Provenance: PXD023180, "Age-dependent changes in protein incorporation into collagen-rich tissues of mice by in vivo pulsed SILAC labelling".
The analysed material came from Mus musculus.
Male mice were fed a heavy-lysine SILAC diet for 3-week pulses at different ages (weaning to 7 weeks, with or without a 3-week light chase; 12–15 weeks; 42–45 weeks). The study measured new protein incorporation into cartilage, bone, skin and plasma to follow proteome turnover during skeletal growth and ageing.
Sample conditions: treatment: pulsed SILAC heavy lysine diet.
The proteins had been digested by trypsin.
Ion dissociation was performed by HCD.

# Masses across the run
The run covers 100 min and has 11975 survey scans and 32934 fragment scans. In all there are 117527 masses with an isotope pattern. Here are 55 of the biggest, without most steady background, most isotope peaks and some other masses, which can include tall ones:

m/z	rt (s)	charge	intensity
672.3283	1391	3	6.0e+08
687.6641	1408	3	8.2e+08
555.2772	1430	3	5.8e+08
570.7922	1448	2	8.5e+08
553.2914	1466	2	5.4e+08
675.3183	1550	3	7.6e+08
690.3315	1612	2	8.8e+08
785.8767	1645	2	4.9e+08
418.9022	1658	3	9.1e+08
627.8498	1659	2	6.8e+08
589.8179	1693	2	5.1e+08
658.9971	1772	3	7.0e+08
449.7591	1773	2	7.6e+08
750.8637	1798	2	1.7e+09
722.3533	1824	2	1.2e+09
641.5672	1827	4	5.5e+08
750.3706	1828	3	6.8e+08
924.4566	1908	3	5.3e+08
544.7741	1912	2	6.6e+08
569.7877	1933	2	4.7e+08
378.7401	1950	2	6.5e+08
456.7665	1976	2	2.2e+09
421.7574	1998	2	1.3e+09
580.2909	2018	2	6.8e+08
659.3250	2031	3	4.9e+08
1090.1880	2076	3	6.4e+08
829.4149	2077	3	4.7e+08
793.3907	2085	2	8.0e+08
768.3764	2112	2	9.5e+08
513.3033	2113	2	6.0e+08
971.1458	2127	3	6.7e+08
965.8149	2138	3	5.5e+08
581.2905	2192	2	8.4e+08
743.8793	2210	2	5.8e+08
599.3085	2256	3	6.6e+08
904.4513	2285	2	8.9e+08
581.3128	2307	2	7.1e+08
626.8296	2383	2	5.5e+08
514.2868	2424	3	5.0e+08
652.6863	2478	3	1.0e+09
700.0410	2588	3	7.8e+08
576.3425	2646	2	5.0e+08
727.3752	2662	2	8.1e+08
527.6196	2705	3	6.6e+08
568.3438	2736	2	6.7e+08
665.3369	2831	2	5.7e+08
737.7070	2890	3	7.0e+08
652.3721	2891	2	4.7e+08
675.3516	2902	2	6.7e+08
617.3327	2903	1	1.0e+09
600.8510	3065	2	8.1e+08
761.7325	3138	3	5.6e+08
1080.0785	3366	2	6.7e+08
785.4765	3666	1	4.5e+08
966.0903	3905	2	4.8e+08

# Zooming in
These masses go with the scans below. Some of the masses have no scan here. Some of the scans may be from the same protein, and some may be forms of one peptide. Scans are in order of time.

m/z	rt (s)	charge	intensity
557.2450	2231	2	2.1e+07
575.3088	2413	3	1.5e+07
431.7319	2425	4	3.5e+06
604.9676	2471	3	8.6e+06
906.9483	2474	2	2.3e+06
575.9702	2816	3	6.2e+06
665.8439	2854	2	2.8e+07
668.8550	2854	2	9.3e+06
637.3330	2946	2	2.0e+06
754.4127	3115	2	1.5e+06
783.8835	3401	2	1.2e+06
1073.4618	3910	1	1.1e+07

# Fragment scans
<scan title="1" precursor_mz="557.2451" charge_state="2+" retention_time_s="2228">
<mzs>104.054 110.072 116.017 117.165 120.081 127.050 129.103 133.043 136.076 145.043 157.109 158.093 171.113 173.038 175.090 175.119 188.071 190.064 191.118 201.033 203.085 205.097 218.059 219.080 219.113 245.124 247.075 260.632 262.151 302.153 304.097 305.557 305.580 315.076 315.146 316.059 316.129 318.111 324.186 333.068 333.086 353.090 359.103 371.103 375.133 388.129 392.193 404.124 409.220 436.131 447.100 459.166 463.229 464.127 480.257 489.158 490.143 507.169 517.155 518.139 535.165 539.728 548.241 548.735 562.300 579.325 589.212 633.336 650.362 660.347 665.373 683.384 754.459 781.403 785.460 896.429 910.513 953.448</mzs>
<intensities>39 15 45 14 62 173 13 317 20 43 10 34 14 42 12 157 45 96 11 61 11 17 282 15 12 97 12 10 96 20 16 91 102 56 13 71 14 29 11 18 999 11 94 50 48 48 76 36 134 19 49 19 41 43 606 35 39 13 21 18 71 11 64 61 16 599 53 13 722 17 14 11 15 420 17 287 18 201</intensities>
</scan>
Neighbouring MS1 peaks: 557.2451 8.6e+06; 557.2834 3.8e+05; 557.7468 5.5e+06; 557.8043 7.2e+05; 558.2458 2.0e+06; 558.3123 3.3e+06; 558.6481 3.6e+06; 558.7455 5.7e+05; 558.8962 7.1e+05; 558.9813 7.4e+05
Candidates:
1. C[Carbamidomethyl]GDMAVAFSR, probability 99%
Source protein: Melanotransferrin (Meltf, Q9R0R1)
Identified fragments:
  175.119 y1 +R
  262.151 y2 +S
  409.220 y3 +F
  480.257 y4 +A
  579.325 y5 +V
  650.362 y6 +A
  781.403 y7 +M
  896.429 y8 +D
  953.448 y9 +G
  218.059 b2 +C[Carbamidomethyl]G
  333.086 b3 +D
  464.127 b4 +M
  535.165 b5 +A
  157.109 y1-H2O
  158.093 y1-NH3
  245.124 y2-NH3
  392.193 y3-NH3
  463.229 y4-NH3
  562.300 y5-NH3
  633.336 y6-NH3
  315.076 b3-H2O
  517.155 b5-H2O
  133.043 a1
  190.064 a2
  436.131 a4
  507.169 a5
  548.241 prec-H2O(2+)
  548.735 prec-NH3(2+)
  171.113 int AV
  175.090 int MA-CO
  191.118 int AF-CO
  203.085 int MA
  219.080 int DM-CO
  219.113 int AF
  247.075 int DM
  302.153 int MAV
  304.097 int GDM
  318.111 int DMA
  375.133 int GDMA
  104.054 imm. M
  120.081 imm. F

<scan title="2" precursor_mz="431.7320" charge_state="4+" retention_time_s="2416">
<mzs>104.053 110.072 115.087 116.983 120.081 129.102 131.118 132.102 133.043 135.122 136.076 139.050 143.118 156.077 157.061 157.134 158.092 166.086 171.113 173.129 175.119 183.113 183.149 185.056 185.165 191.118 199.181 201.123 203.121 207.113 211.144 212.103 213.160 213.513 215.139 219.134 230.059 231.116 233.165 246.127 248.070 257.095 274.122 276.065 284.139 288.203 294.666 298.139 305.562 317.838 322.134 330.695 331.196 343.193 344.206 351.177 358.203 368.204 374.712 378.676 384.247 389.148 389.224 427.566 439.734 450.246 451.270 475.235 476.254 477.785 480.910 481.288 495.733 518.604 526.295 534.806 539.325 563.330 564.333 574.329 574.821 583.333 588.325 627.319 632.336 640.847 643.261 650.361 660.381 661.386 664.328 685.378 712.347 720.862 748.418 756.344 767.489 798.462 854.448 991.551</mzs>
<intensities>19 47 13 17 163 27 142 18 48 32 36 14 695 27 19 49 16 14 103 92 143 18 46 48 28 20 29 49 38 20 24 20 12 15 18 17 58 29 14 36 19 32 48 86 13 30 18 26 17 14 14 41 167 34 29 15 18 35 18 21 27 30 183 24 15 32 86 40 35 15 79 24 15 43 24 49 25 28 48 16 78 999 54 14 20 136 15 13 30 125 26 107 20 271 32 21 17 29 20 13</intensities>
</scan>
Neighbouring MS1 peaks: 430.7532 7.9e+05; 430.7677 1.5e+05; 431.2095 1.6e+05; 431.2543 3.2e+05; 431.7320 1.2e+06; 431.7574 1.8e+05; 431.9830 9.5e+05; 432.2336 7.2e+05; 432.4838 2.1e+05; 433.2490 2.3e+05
Candidates:
1. GLLC[Carbamidomethyl]DPNRLPHYLR, probability 99%
Source protein: Melanotransferrin (Meltf, Q9R0R1)
Identified fragments:
  175.119 y1 +R
  288.203 y2 +L
  451.270 y3 +Y
  588.325 y4 +H
  294.666 y4(2+)
  685.378 y5 +P
  343.193 y5(2+)
  798.462 y6 +L
  477.785 y7(2+) +R
  534.806 y8(2+) +N
  583.333 y9(2+) +P
  389.224 y9(3+)
  640.847 y10(2+) +D
  427.566 y10(3+)
  720.862 y11(2+) +C[Carbamidomethyl]
  480.910 y11(3+)
  518.604 y12(3+) +L
  171.113 b2 +GL
  158.092 y1-NH3
  526.295 y8-NH3(2+)
  574.821 y9-NH3(2+)
  632.336 y10-NH3(2+)
  712.347 y11-NH3(2+)
  143.118 a2
  183.149 int LP-CO
  211.144 int LP
  212.103 int PN
  246.127 int LC[Carbamidomethyl]-CO
  248.070 int C[Carbamidomethyl]D-CO
  274.122 int LC[Carbamidomethyl]
  276.065 int C[Carbamidomethyl]D
  368.204 int PNR
  389.148 int LC[Carbamidomethyl]D
  481.288 int PNRL
  110.072 imm. H
  133.043 imm. C(cam)
  136.076 imm. Y

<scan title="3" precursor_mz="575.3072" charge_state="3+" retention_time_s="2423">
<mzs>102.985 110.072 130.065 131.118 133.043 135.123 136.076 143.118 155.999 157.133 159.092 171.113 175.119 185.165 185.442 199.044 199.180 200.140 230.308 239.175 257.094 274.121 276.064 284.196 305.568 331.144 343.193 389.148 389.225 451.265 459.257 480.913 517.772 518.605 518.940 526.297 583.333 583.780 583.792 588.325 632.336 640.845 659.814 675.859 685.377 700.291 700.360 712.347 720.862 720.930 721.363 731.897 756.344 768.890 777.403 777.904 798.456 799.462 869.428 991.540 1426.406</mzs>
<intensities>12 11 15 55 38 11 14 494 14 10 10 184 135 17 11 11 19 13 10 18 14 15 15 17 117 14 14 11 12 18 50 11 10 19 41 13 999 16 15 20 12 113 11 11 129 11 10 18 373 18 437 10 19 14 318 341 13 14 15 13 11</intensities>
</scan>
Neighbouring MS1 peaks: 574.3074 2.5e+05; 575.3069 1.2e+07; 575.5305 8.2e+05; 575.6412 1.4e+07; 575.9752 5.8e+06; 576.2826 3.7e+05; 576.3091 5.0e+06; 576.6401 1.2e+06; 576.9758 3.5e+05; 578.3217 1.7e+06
The same neutral mass as scan 2, at another charge and at about the same time. Shared peaks include that scan's y5, y5(2+), y6, y9(2+), y10(2+), y11(2+), y11(3+) and y12(3+).
Candidates:
1. GLLC[Carbamidomethyl]DPNRLPHYLR, probability 99%
Source protein: Melanotransferrin (Meltf, Q9R0R1)
Identified fragments:
  175.119 y1 +R
  451.265 y3 +YL
  588.325 y4 +H
  685.377 y5 +P
  343.193 y5(2+)
  798.456 y6 +L
  583.333 y9(2+) +PNR
  640.845 y10(2+) +D
  720.862 y11(2+) +C[Carbamidomethyl]
  480.913 y11(3+)
  777.403 y12(2+) +L
  518.605 y12(3+)
  171.113 b2 +GL
  284.196 b3 +L
  526.297 y8-NH3(2+)
  632.336 y10-NH3(2+)
  712.347 y11-NH3(2+)
  768.890 y12-NH3(2+)
  143.118 a2
  274.121 int LC[Carbamidomethyl]
  276.064 int C[Carbamidomethyl]D
  389.148 int LC[Carbamidomethyl]D
  110.072 imm. H
  133.043 imm. C(cam)
  136.076 imm. Y
  721.363 y11(2+) 13C
  777.904 y12(2+) 13C

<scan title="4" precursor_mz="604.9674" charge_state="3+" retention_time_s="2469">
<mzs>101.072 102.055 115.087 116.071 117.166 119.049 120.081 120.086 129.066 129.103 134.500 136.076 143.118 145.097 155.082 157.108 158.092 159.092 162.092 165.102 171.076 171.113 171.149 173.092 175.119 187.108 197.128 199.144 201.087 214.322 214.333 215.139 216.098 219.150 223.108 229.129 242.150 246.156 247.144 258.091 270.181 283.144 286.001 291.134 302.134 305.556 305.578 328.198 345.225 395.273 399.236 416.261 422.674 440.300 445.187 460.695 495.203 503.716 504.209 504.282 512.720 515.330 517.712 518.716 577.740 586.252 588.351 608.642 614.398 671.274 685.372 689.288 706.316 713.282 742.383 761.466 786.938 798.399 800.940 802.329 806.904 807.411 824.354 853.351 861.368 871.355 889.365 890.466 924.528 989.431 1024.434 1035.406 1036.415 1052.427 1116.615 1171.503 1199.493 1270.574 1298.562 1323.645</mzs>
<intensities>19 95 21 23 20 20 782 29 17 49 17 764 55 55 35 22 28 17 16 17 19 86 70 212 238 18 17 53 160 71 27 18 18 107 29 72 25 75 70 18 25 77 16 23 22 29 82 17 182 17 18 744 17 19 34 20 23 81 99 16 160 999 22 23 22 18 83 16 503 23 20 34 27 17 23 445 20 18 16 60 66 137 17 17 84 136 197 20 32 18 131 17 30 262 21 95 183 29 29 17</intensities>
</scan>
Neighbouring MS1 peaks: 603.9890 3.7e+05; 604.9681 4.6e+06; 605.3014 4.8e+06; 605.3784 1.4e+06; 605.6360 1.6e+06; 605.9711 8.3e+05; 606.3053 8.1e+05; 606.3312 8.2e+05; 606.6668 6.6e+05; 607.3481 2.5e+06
Candidates:
1. AEEDRSNSYFVVAVAR, probability 99%
Source protein: Melanotransferrin (Meltf, Q9R0R1)
Identified fragments:
  175.119 y1 +R
  246.156 y2 +A
  345.225 y3 +V
  416.261 y4 +A
  515.330 y5 +V
  614.398 y6 +V
  761.466 y7 +F
  924.528 y8 +Y
  742.383 y13(2+)
  806.904 y14(2+) +E
  201.087 b2 +AE
  802.329 b7
  889.365 b8 +S
  445.187 b8(2+)
  1052.427 b9 +Y
  1199.493 b10 +F
  1298.562 b11 +V
  157.108 y1-H2O
  158.092 y1-NH3
  229.129 y2-NH3
  328.198 y3-NH3
  399.236 y4-NH3
  798.399 y14-NH3(2+)
  871.355 b8-H2O
  1035.406 b9-NH3
  517.712 b9-H2O(2+)
  173.092 a2
  302.134 a3
  861.368 a8
  1024.434 a9
  1171.503 a10
  1270.574 a11
  143.118 int VA-CO
  171.113 int VA
  171.149 int VV-CO
  199.144 int VV
  219.150 int FV-CO
  242.150 int AVA
  247.144 int FV
  270.181 int VVA
  102.055 imm. E
  120.081 imm. F
  136.076 imm. Y

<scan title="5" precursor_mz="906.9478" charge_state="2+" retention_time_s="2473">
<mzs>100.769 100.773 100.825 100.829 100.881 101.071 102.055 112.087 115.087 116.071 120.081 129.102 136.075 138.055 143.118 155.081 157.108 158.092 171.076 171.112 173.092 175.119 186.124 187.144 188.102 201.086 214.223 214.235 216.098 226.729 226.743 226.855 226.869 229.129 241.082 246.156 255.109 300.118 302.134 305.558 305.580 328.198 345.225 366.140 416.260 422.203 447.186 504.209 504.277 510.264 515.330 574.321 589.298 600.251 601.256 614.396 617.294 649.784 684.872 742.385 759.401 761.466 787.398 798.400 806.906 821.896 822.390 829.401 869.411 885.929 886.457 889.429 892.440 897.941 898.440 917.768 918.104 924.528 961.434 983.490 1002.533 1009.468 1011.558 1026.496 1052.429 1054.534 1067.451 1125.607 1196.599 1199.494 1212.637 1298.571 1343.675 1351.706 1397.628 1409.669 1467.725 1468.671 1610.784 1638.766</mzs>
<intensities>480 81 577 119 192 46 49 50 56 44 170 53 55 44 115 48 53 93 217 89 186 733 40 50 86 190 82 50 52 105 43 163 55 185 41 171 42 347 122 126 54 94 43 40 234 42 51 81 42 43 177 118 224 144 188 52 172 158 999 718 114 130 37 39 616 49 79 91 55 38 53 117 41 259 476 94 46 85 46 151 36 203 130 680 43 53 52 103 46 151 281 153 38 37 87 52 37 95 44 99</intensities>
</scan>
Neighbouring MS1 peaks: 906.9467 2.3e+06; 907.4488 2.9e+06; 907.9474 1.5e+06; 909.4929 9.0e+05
The same neutral mass as scan 4, at another charge and at about the same time. Shared peaks include that scan's y3, y4, y5, y6, y7, y8, y13(2+) and y14(2+).
Candidates:
1. AEEDRSNSYFVVAVAR, probability 99%
Source protein: Melanotransferrin (Meltf, Q9R0R1)
Identified fragments:
  175.119 y1 +R
  246.156 y2 +A
  345.225 y3 +V
  416.260 y4 +A
  515.330 y5 +V
  614.396 y6 +V
  761.466 y7 +F
  924.528 y8 +Y
  1011.558 y9 +S
  1125.607 y10 +N
  1212.637 y11 +S
  684.872 y12(2+) +R
  742.385 y13(2+) +D
  806.906 y14(2+) +E
  201.086 b2 +AE
  601.256 b5 +EDR
  1052.429 b9
  1199.494 b10 +F
  600.251 b10(2+)
  1298.571 b11 +V
  649.784 b11(2+)
  1397.628 b12 +V
  1468.671 b13 +A
  1638.766 b15 +VA
  157.108 y1-H2O
  158.092 y1-NH3
  229.129 y2-NH3
  328.198 y3-NH3
  1351.706 y12-NH3
  798.400 y14-NH3(2+)
  173.092 a2
  302.134 a3
  1610.784 a15
  897.941 prec-H2O(2+)
  898.440 prec-NH3(2+)
  143.118 int VA-CO
  171.112 int VA
  102.055 imm. E
  112.087 imm. R-NH3
  120.081 imm. F
  136.075 imm. Y

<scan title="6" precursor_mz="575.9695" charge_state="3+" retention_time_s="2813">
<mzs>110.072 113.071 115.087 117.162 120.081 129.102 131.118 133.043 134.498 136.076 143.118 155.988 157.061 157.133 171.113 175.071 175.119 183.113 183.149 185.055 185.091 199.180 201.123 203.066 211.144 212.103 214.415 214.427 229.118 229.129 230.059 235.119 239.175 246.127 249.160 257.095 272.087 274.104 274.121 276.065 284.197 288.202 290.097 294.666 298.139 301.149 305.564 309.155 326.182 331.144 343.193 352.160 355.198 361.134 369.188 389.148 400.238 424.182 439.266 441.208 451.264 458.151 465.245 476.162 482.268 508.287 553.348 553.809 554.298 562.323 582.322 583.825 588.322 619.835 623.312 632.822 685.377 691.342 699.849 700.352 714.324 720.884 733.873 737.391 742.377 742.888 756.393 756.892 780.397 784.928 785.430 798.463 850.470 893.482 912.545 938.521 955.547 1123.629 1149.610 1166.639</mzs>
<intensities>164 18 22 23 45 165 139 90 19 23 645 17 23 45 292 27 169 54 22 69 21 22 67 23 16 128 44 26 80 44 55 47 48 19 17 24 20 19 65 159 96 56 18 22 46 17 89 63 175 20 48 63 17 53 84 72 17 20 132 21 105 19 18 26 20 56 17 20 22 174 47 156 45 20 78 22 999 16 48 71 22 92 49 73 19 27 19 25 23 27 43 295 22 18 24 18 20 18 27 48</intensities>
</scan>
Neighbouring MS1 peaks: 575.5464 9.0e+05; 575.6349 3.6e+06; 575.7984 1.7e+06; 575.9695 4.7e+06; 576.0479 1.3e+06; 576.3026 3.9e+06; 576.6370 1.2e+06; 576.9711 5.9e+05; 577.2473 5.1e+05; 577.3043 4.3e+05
Candidates:
1. GLLC[Carbamidomethyl]DPN[Deamidated]RLPHYLR isolated at M+1, probability 90%
Source protein: Melanotransferrin (Meltf, Q9R0R1)
Identified fragments:
  175.119 y1 +R
  288.202 y2 +L
  451.264 y3 +Y
  588.322 y4 +H
  294.666 y4(2+)
  685.377 y5 +P
  343.193 y5(2+)
  798.463 y6 +L
  1166.639 y9 +PN[Deamidated]R
  583.825 y9(2+)
  171.113 b2 +GL
  284.197 b3 +L
  1149.610 y9-NH3
  632.822 y10-NH3(2+)
  143.118 a2
  183.149 int LP-CO
  211.144 int LP
  235.119 int PH
  246.127 int LC[Carbamidomethyl]-CO
  274.121 int LC[Carbamidomethyl]
  276.065 int C[Carbamidomethyl]D
  369.188 int PN[Deamidated]R
  389.148 int LC[Carbamidomethyl]D
  110.072 imm. H
  133.043 imm. C(cam)
  136.076 imm. Y

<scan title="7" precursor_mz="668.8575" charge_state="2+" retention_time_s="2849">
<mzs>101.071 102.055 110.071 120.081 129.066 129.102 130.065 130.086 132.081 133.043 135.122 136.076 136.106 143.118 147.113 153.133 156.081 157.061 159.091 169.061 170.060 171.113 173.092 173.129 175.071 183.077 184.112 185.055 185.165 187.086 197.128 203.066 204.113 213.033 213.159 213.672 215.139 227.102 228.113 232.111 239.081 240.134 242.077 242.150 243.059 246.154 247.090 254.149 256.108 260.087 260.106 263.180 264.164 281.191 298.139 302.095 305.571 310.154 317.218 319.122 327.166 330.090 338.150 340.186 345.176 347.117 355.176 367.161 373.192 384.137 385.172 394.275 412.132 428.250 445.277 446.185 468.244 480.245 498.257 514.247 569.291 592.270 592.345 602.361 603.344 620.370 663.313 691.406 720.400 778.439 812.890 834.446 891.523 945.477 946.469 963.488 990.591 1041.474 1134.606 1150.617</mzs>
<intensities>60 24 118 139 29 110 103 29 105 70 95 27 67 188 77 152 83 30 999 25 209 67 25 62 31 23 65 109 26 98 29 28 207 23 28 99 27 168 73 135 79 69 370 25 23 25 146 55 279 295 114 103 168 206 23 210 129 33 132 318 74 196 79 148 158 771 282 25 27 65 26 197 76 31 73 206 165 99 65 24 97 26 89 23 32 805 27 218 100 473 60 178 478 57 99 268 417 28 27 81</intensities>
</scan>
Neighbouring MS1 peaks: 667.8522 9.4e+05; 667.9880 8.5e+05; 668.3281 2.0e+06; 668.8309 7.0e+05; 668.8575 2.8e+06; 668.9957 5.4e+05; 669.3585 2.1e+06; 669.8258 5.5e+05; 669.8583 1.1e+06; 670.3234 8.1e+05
Candidates:
1. WC[Carbamidomethyl]VLSAPEIQK[Label:13C(6)], probability 99%
Source protein: Melanotransferrin (Meltf, Q9R0R1)
Identified fragments:
  153.133 y1 +K[Label:13C(6)]
  281.191 y2 +Q
  394.275 y3 +I
  620.370 y5 +PE
  691.406 y6 +A
  778.439 y7 +S
  891.523 y8 +L
  990.591 y9 +V
  1150.617 y10 +C[Carbamidomethyl]
  347.117 b2 +WC[Carbamidomethyl]
  446.185 b3 +V
  135.122 y1-H2O
  136.106 y1-NH3
  263.180 y2-H2O
  264.164 y2-NH3
  602.361 y5-H2O
  603.344 y5-NH3
  319.122 a2
  185.165 int VL-CO
  213.159 int VL
  227.102 int PE
  232.111 int C[Carbamidomethyl]V-CO
  242.150 int IQ
  260.106 int C[Carbamidomethyl]V
  298.139 int APE
  340.186 int PEI
  373.192 int C[Carbamidomethyl]VL
  385.172 int SAPE
  468.244 int PEIQ
  101.071 imm. Q
  102.055 imm. E
  133.043 imm. C(cam)
  159.091 imm. W

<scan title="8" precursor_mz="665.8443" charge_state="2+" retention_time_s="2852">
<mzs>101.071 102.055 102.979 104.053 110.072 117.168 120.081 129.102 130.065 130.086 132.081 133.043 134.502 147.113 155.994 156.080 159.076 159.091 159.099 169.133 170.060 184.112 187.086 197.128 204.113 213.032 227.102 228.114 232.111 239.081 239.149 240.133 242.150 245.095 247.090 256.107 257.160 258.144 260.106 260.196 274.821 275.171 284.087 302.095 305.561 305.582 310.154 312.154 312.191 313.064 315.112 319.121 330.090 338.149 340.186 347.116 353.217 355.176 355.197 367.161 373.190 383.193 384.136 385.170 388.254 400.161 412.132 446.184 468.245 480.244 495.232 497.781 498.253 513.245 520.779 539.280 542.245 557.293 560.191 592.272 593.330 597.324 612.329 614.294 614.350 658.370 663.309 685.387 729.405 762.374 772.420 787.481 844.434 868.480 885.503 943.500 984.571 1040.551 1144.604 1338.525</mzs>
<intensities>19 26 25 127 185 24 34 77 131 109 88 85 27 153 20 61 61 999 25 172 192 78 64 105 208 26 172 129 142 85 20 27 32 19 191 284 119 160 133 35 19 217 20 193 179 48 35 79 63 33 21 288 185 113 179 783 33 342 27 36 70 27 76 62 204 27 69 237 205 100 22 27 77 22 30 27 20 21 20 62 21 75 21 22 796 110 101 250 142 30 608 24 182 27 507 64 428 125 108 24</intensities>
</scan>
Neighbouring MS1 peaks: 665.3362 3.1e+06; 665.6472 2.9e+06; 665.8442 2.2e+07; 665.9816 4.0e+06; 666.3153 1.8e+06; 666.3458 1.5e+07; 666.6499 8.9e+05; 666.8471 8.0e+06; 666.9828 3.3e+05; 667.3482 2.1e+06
Relative to scan 7, this peptide measures about 6.03 Da lighter. Shared peaks include scan 7's b2 and b3. Shifted by that mass: scan 7's y2 to 275.171, y3 to 388.254, y5 to 614.350, y6 to 685.387, y7 to 772.420.
Candidates:
1. WC[Carbamidomethyl]VLSAPEIQK, probability 99%
Source protein: Melanotransferrin (Meltf, Q9R0R1)
Identified fragments:
  147.113 y1 +K
  275.171 y2 +Q
  388.254 y3 +I
  614.350 y5 +PE
  685.387 y6 +A
  772.420 y7 +S
  885.503 y8 +L
  984.571 y9 +V
  1144.604 y10 +C[Carbamidomethyl]
  347.116 b2 +WC[Carbamidomethyl]
  446.184 b3 +V
  129.102 y1-H2O
  130.086 y1-NH3
  257.160 y2-H2O
  258.144 y2-NH3
  597.324 y5-NH3
  868.480 y8-NH3
  319.121 a2
  227.102 int PE
  232.111 int C[Carbamidomethyl]V-CO
  242.150 int IQ
  260.106 int C[Carbamidomethyl]V
  340.186 int PEI
  373.190 int C[Carbamidomethyl]VL
  385.170 int SAPE
  468.245 int PEIQ
  101.071 imm. Q
  102.055 imm. E
  133.043 imm. C(cam)
  159.091 imm. W
Likely co-fragmented peptide: SAMPVDAPLC[Carbamidomethyl]LR (2+), giving b2 159.076, y5 658.370, y6 729.405, y7 844.434, y8 943.500, y9 1040.551

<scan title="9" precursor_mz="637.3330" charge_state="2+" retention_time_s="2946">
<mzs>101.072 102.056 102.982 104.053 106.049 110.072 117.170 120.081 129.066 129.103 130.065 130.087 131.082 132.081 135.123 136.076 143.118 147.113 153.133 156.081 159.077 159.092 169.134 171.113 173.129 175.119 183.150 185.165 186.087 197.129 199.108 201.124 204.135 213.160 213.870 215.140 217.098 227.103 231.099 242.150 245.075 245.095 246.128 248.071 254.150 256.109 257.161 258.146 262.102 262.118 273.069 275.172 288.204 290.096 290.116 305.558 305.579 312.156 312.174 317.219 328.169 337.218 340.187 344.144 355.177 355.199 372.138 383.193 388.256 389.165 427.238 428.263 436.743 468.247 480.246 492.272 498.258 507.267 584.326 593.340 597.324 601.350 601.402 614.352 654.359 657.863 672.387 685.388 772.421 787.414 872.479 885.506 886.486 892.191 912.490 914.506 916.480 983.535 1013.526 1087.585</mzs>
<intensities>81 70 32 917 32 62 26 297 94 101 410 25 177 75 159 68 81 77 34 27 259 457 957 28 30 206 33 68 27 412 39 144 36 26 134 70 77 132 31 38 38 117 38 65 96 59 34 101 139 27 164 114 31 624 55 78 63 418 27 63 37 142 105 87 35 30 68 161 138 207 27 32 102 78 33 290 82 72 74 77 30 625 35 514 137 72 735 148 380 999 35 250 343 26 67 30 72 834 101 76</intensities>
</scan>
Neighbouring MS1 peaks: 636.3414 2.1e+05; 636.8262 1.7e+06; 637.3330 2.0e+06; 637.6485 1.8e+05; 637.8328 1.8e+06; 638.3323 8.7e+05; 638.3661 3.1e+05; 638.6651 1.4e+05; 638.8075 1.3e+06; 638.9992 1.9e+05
Compared with scan 8, this peptide measures about 57.02 Da lighter. Shared peaks include that scan's y1, y2, y3, y5, y6, y7 and y8. Moved by the same mass: scan 8's b2 to 290.096, b3 to 389.165, y10 to 1087.585.
Candidates:
1. WCVLSAPEIQK, probability 99%
Source protein: Melanotransferrin (Meltf, Q9R0R1)
Identified fragments:
  147.113 y1 +K
  275.172 y2 +Q
  388.256 y3 +I
  614.352 y5 +PE
  685.388 y6 +A
  772.421 y7 +S
  885.506 y8 +L
  1087.585 y10 +CV
  290.096 b2 +WC
  389.165 b3 +V
  129.103 y1-H2O
  130.087 y1-NH3
  257.161 y2-H2O
  258.146 y2-NH3
  597.324 y5-NH3
  262.102 a2
  340.187 int PEI
  468.247 int PEIQ
  101.072 imm. Q
  102.056 imm. E
  159.092 imm. W

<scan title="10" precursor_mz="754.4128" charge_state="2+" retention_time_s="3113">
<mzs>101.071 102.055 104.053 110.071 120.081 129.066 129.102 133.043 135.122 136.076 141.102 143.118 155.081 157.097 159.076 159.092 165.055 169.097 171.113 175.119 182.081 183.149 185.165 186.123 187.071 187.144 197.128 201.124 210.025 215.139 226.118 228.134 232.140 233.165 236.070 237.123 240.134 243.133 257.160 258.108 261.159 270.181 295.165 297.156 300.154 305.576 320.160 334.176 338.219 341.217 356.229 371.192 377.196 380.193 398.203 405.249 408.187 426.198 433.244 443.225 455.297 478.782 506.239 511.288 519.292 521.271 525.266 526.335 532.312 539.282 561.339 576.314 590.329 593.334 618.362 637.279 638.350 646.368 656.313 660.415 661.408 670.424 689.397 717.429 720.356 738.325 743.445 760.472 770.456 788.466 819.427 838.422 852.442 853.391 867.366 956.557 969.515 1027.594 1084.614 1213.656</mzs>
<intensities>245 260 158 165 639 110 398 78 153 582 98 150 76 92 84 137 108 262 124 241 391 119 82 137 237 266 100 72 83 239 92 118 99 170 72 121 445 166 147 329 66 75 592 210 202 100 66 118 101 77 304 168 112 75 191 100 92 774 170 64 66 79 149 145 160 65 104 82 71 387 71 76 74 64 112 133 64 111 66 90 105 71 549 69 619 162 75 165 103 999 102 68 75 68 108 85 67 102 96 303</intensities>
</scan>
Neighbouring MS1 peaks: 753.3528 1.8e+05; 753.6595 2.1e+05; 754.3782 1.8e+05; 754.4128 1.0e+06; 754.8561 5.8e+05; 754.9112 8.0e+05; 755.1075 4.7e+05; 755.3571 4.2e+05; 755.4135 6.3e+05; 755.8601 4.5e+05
Candidates:
1. AGKVYGLVPAAGELY, probability 99%
Source protein: Melanotransferrin (Meltf, Q9R0R1)
Identified fragments:
  182.081 y1 +Y
  295.165 y2 +L
  720.356 y7
  819.427 y8 +V
  129.066 b2 +AG
  257.160 b3 +K
  356.229 b4 +V
  519.292 b5 +Y
  576.314 b6 +G
  689.397 b7 +L
  788.466 b8 +V
  956.557 b10 +PA
  478.782 b10(2+)
  1027.594 b11 +A
  1084.614 b12 +G
  1213.656 b13 +E
  240.134 b3-NH3
  338.219 b4-H2O
  770.456 b8-H2O
  101.071 a2
  760.472 a8
  258.108 int AGE
  270.181 int GLV
  297.156 int PAAG
  300.154 int GEL
  320.160 int VYG
  334.176 int YGL
  371.192 int AGEL
  426.198 int PAAGE
  433.244 int VYGL
  539.282 int PAAGEL
  102.055 imm. E
  136.076 imm. Y

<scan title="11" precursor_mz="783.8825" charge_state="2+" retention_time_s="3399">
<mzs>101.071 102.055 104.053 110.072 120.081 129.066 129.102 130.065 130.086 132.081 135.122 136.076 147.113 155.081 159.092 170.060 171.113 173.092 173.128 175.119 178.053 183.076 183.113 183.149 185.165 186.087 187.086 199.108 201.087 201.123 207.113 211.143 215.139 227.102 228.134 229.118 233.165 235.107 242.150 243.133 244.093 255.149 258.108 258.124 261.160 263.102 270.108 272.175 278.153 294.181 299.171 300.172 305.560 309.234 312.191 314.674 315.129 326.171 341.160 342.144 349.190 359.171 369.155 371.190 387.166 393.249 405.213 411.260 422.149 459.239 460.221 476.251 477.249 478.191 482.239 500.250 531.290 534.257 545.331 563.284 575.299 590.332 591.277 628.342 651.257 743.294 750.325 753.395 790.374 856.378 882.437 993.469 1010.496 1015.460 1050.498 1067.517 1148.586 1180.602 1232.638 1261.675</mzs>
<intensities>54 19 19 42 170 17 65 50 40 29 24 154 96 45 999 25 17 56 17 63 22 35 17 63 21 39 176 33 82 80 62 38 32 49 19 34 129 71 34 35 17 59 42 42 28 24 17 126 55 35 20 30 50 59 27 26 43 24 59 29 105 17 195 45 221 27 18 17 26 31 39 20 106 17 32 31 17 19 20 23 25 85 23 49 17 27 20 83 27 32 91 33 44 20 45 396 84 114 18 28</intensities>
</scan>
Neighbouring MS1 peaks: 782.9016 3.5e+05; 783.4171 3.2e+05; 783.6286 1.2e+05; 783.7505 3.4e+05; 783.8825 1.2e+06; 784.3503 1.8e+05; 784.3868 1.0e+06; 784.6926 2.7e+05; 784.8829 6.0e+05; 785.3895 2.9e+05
Candidates:
1. EAWLGQEYLQAMK, probability 99%
Source protein: Melanotransferrin (Meltf, Q9R0R1)
Identified fragments:
  147.113 y1 +K
  278.153 y2 +M
  349.190 y3 +A
  477.249 y4 +Q
  590.332 y5 +L
  753.395 y6 +Y
  882.437 y7 +E
  1010.496 y8 +Q
  1067.517 y9 +G
  534.257 y9(2+)
  1180.602 y10 +L
  201.087 b2 +EA
  387.166 b3 +W
  500.250 b4 +L
  129.102 y1-H2O
  130.086 y1-NH3
  459.239 y4-H2O
  460.221 y4-NH3
  993.469 y8-NH3
  1050.498 y9-NH3
  183.076 b2-H2O
  369.155 b3-H2O
  482.239 b4-H2O
  102.055 a1
  173.092 a2
  359.171 a3
  171.113 int LG
  186.087 int GQ
  242.150 int LQ
  258.108 int QE
  258.124 int AW
  272.175 int WL-CO
  299.171 int LGQ
  300.172 int WL
  315.129 int GQE
  405.213 int YLQ
  476.251 int YLQA
  478.191 int GQEY
  101.071 imm. Q
  104.053 imm. M
  136.076 imm. Y
  159.092 imm. W

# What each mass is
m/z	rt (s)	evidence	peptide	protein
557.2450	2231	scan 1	C[Carbamidomethyl]GDMAVAFSR	Meltf
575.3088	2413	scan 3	GLLC[Carbamidomethyl]DPNRLPHYLR	Meltf
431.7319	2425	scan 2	GLLC[Carbamidomethyl]DPNRLPHYLR	Meltf
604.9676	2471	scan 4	AEEDRSNSYFVVAVAR	Meltf
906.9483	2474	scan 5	AEEDRSNSYFVVAVAR	Meltf
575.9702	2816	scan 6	GLLC[Carbamidomethyl]DPN[Deamidated]RLPHYLR isolated at M+1	Meltf
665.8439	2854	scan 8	WC[Carbamidomethyl]VLSAPEIQK	Meltf
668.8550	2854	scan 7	WC[Carbamidomethyl]VLSAPEIQK[Label:13C(6)]	Meltf
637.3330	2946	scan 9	WCVLSAPEIQK	Meltf
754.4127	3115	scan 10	AGKVYGLVPAAGELY	Meltf
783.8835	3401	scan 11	EAWLGQEYLQAMK	Meltf
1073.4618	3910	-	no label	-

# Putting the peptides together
- Scans 1, 2, 3, 4, 5, 6, 7, 8, 9, 10 and 11: 6 peptides of Melanotransferrin (Meltf, Q9R0R1). These scans cover residues 341-388 and 428-458 of its 738 residues.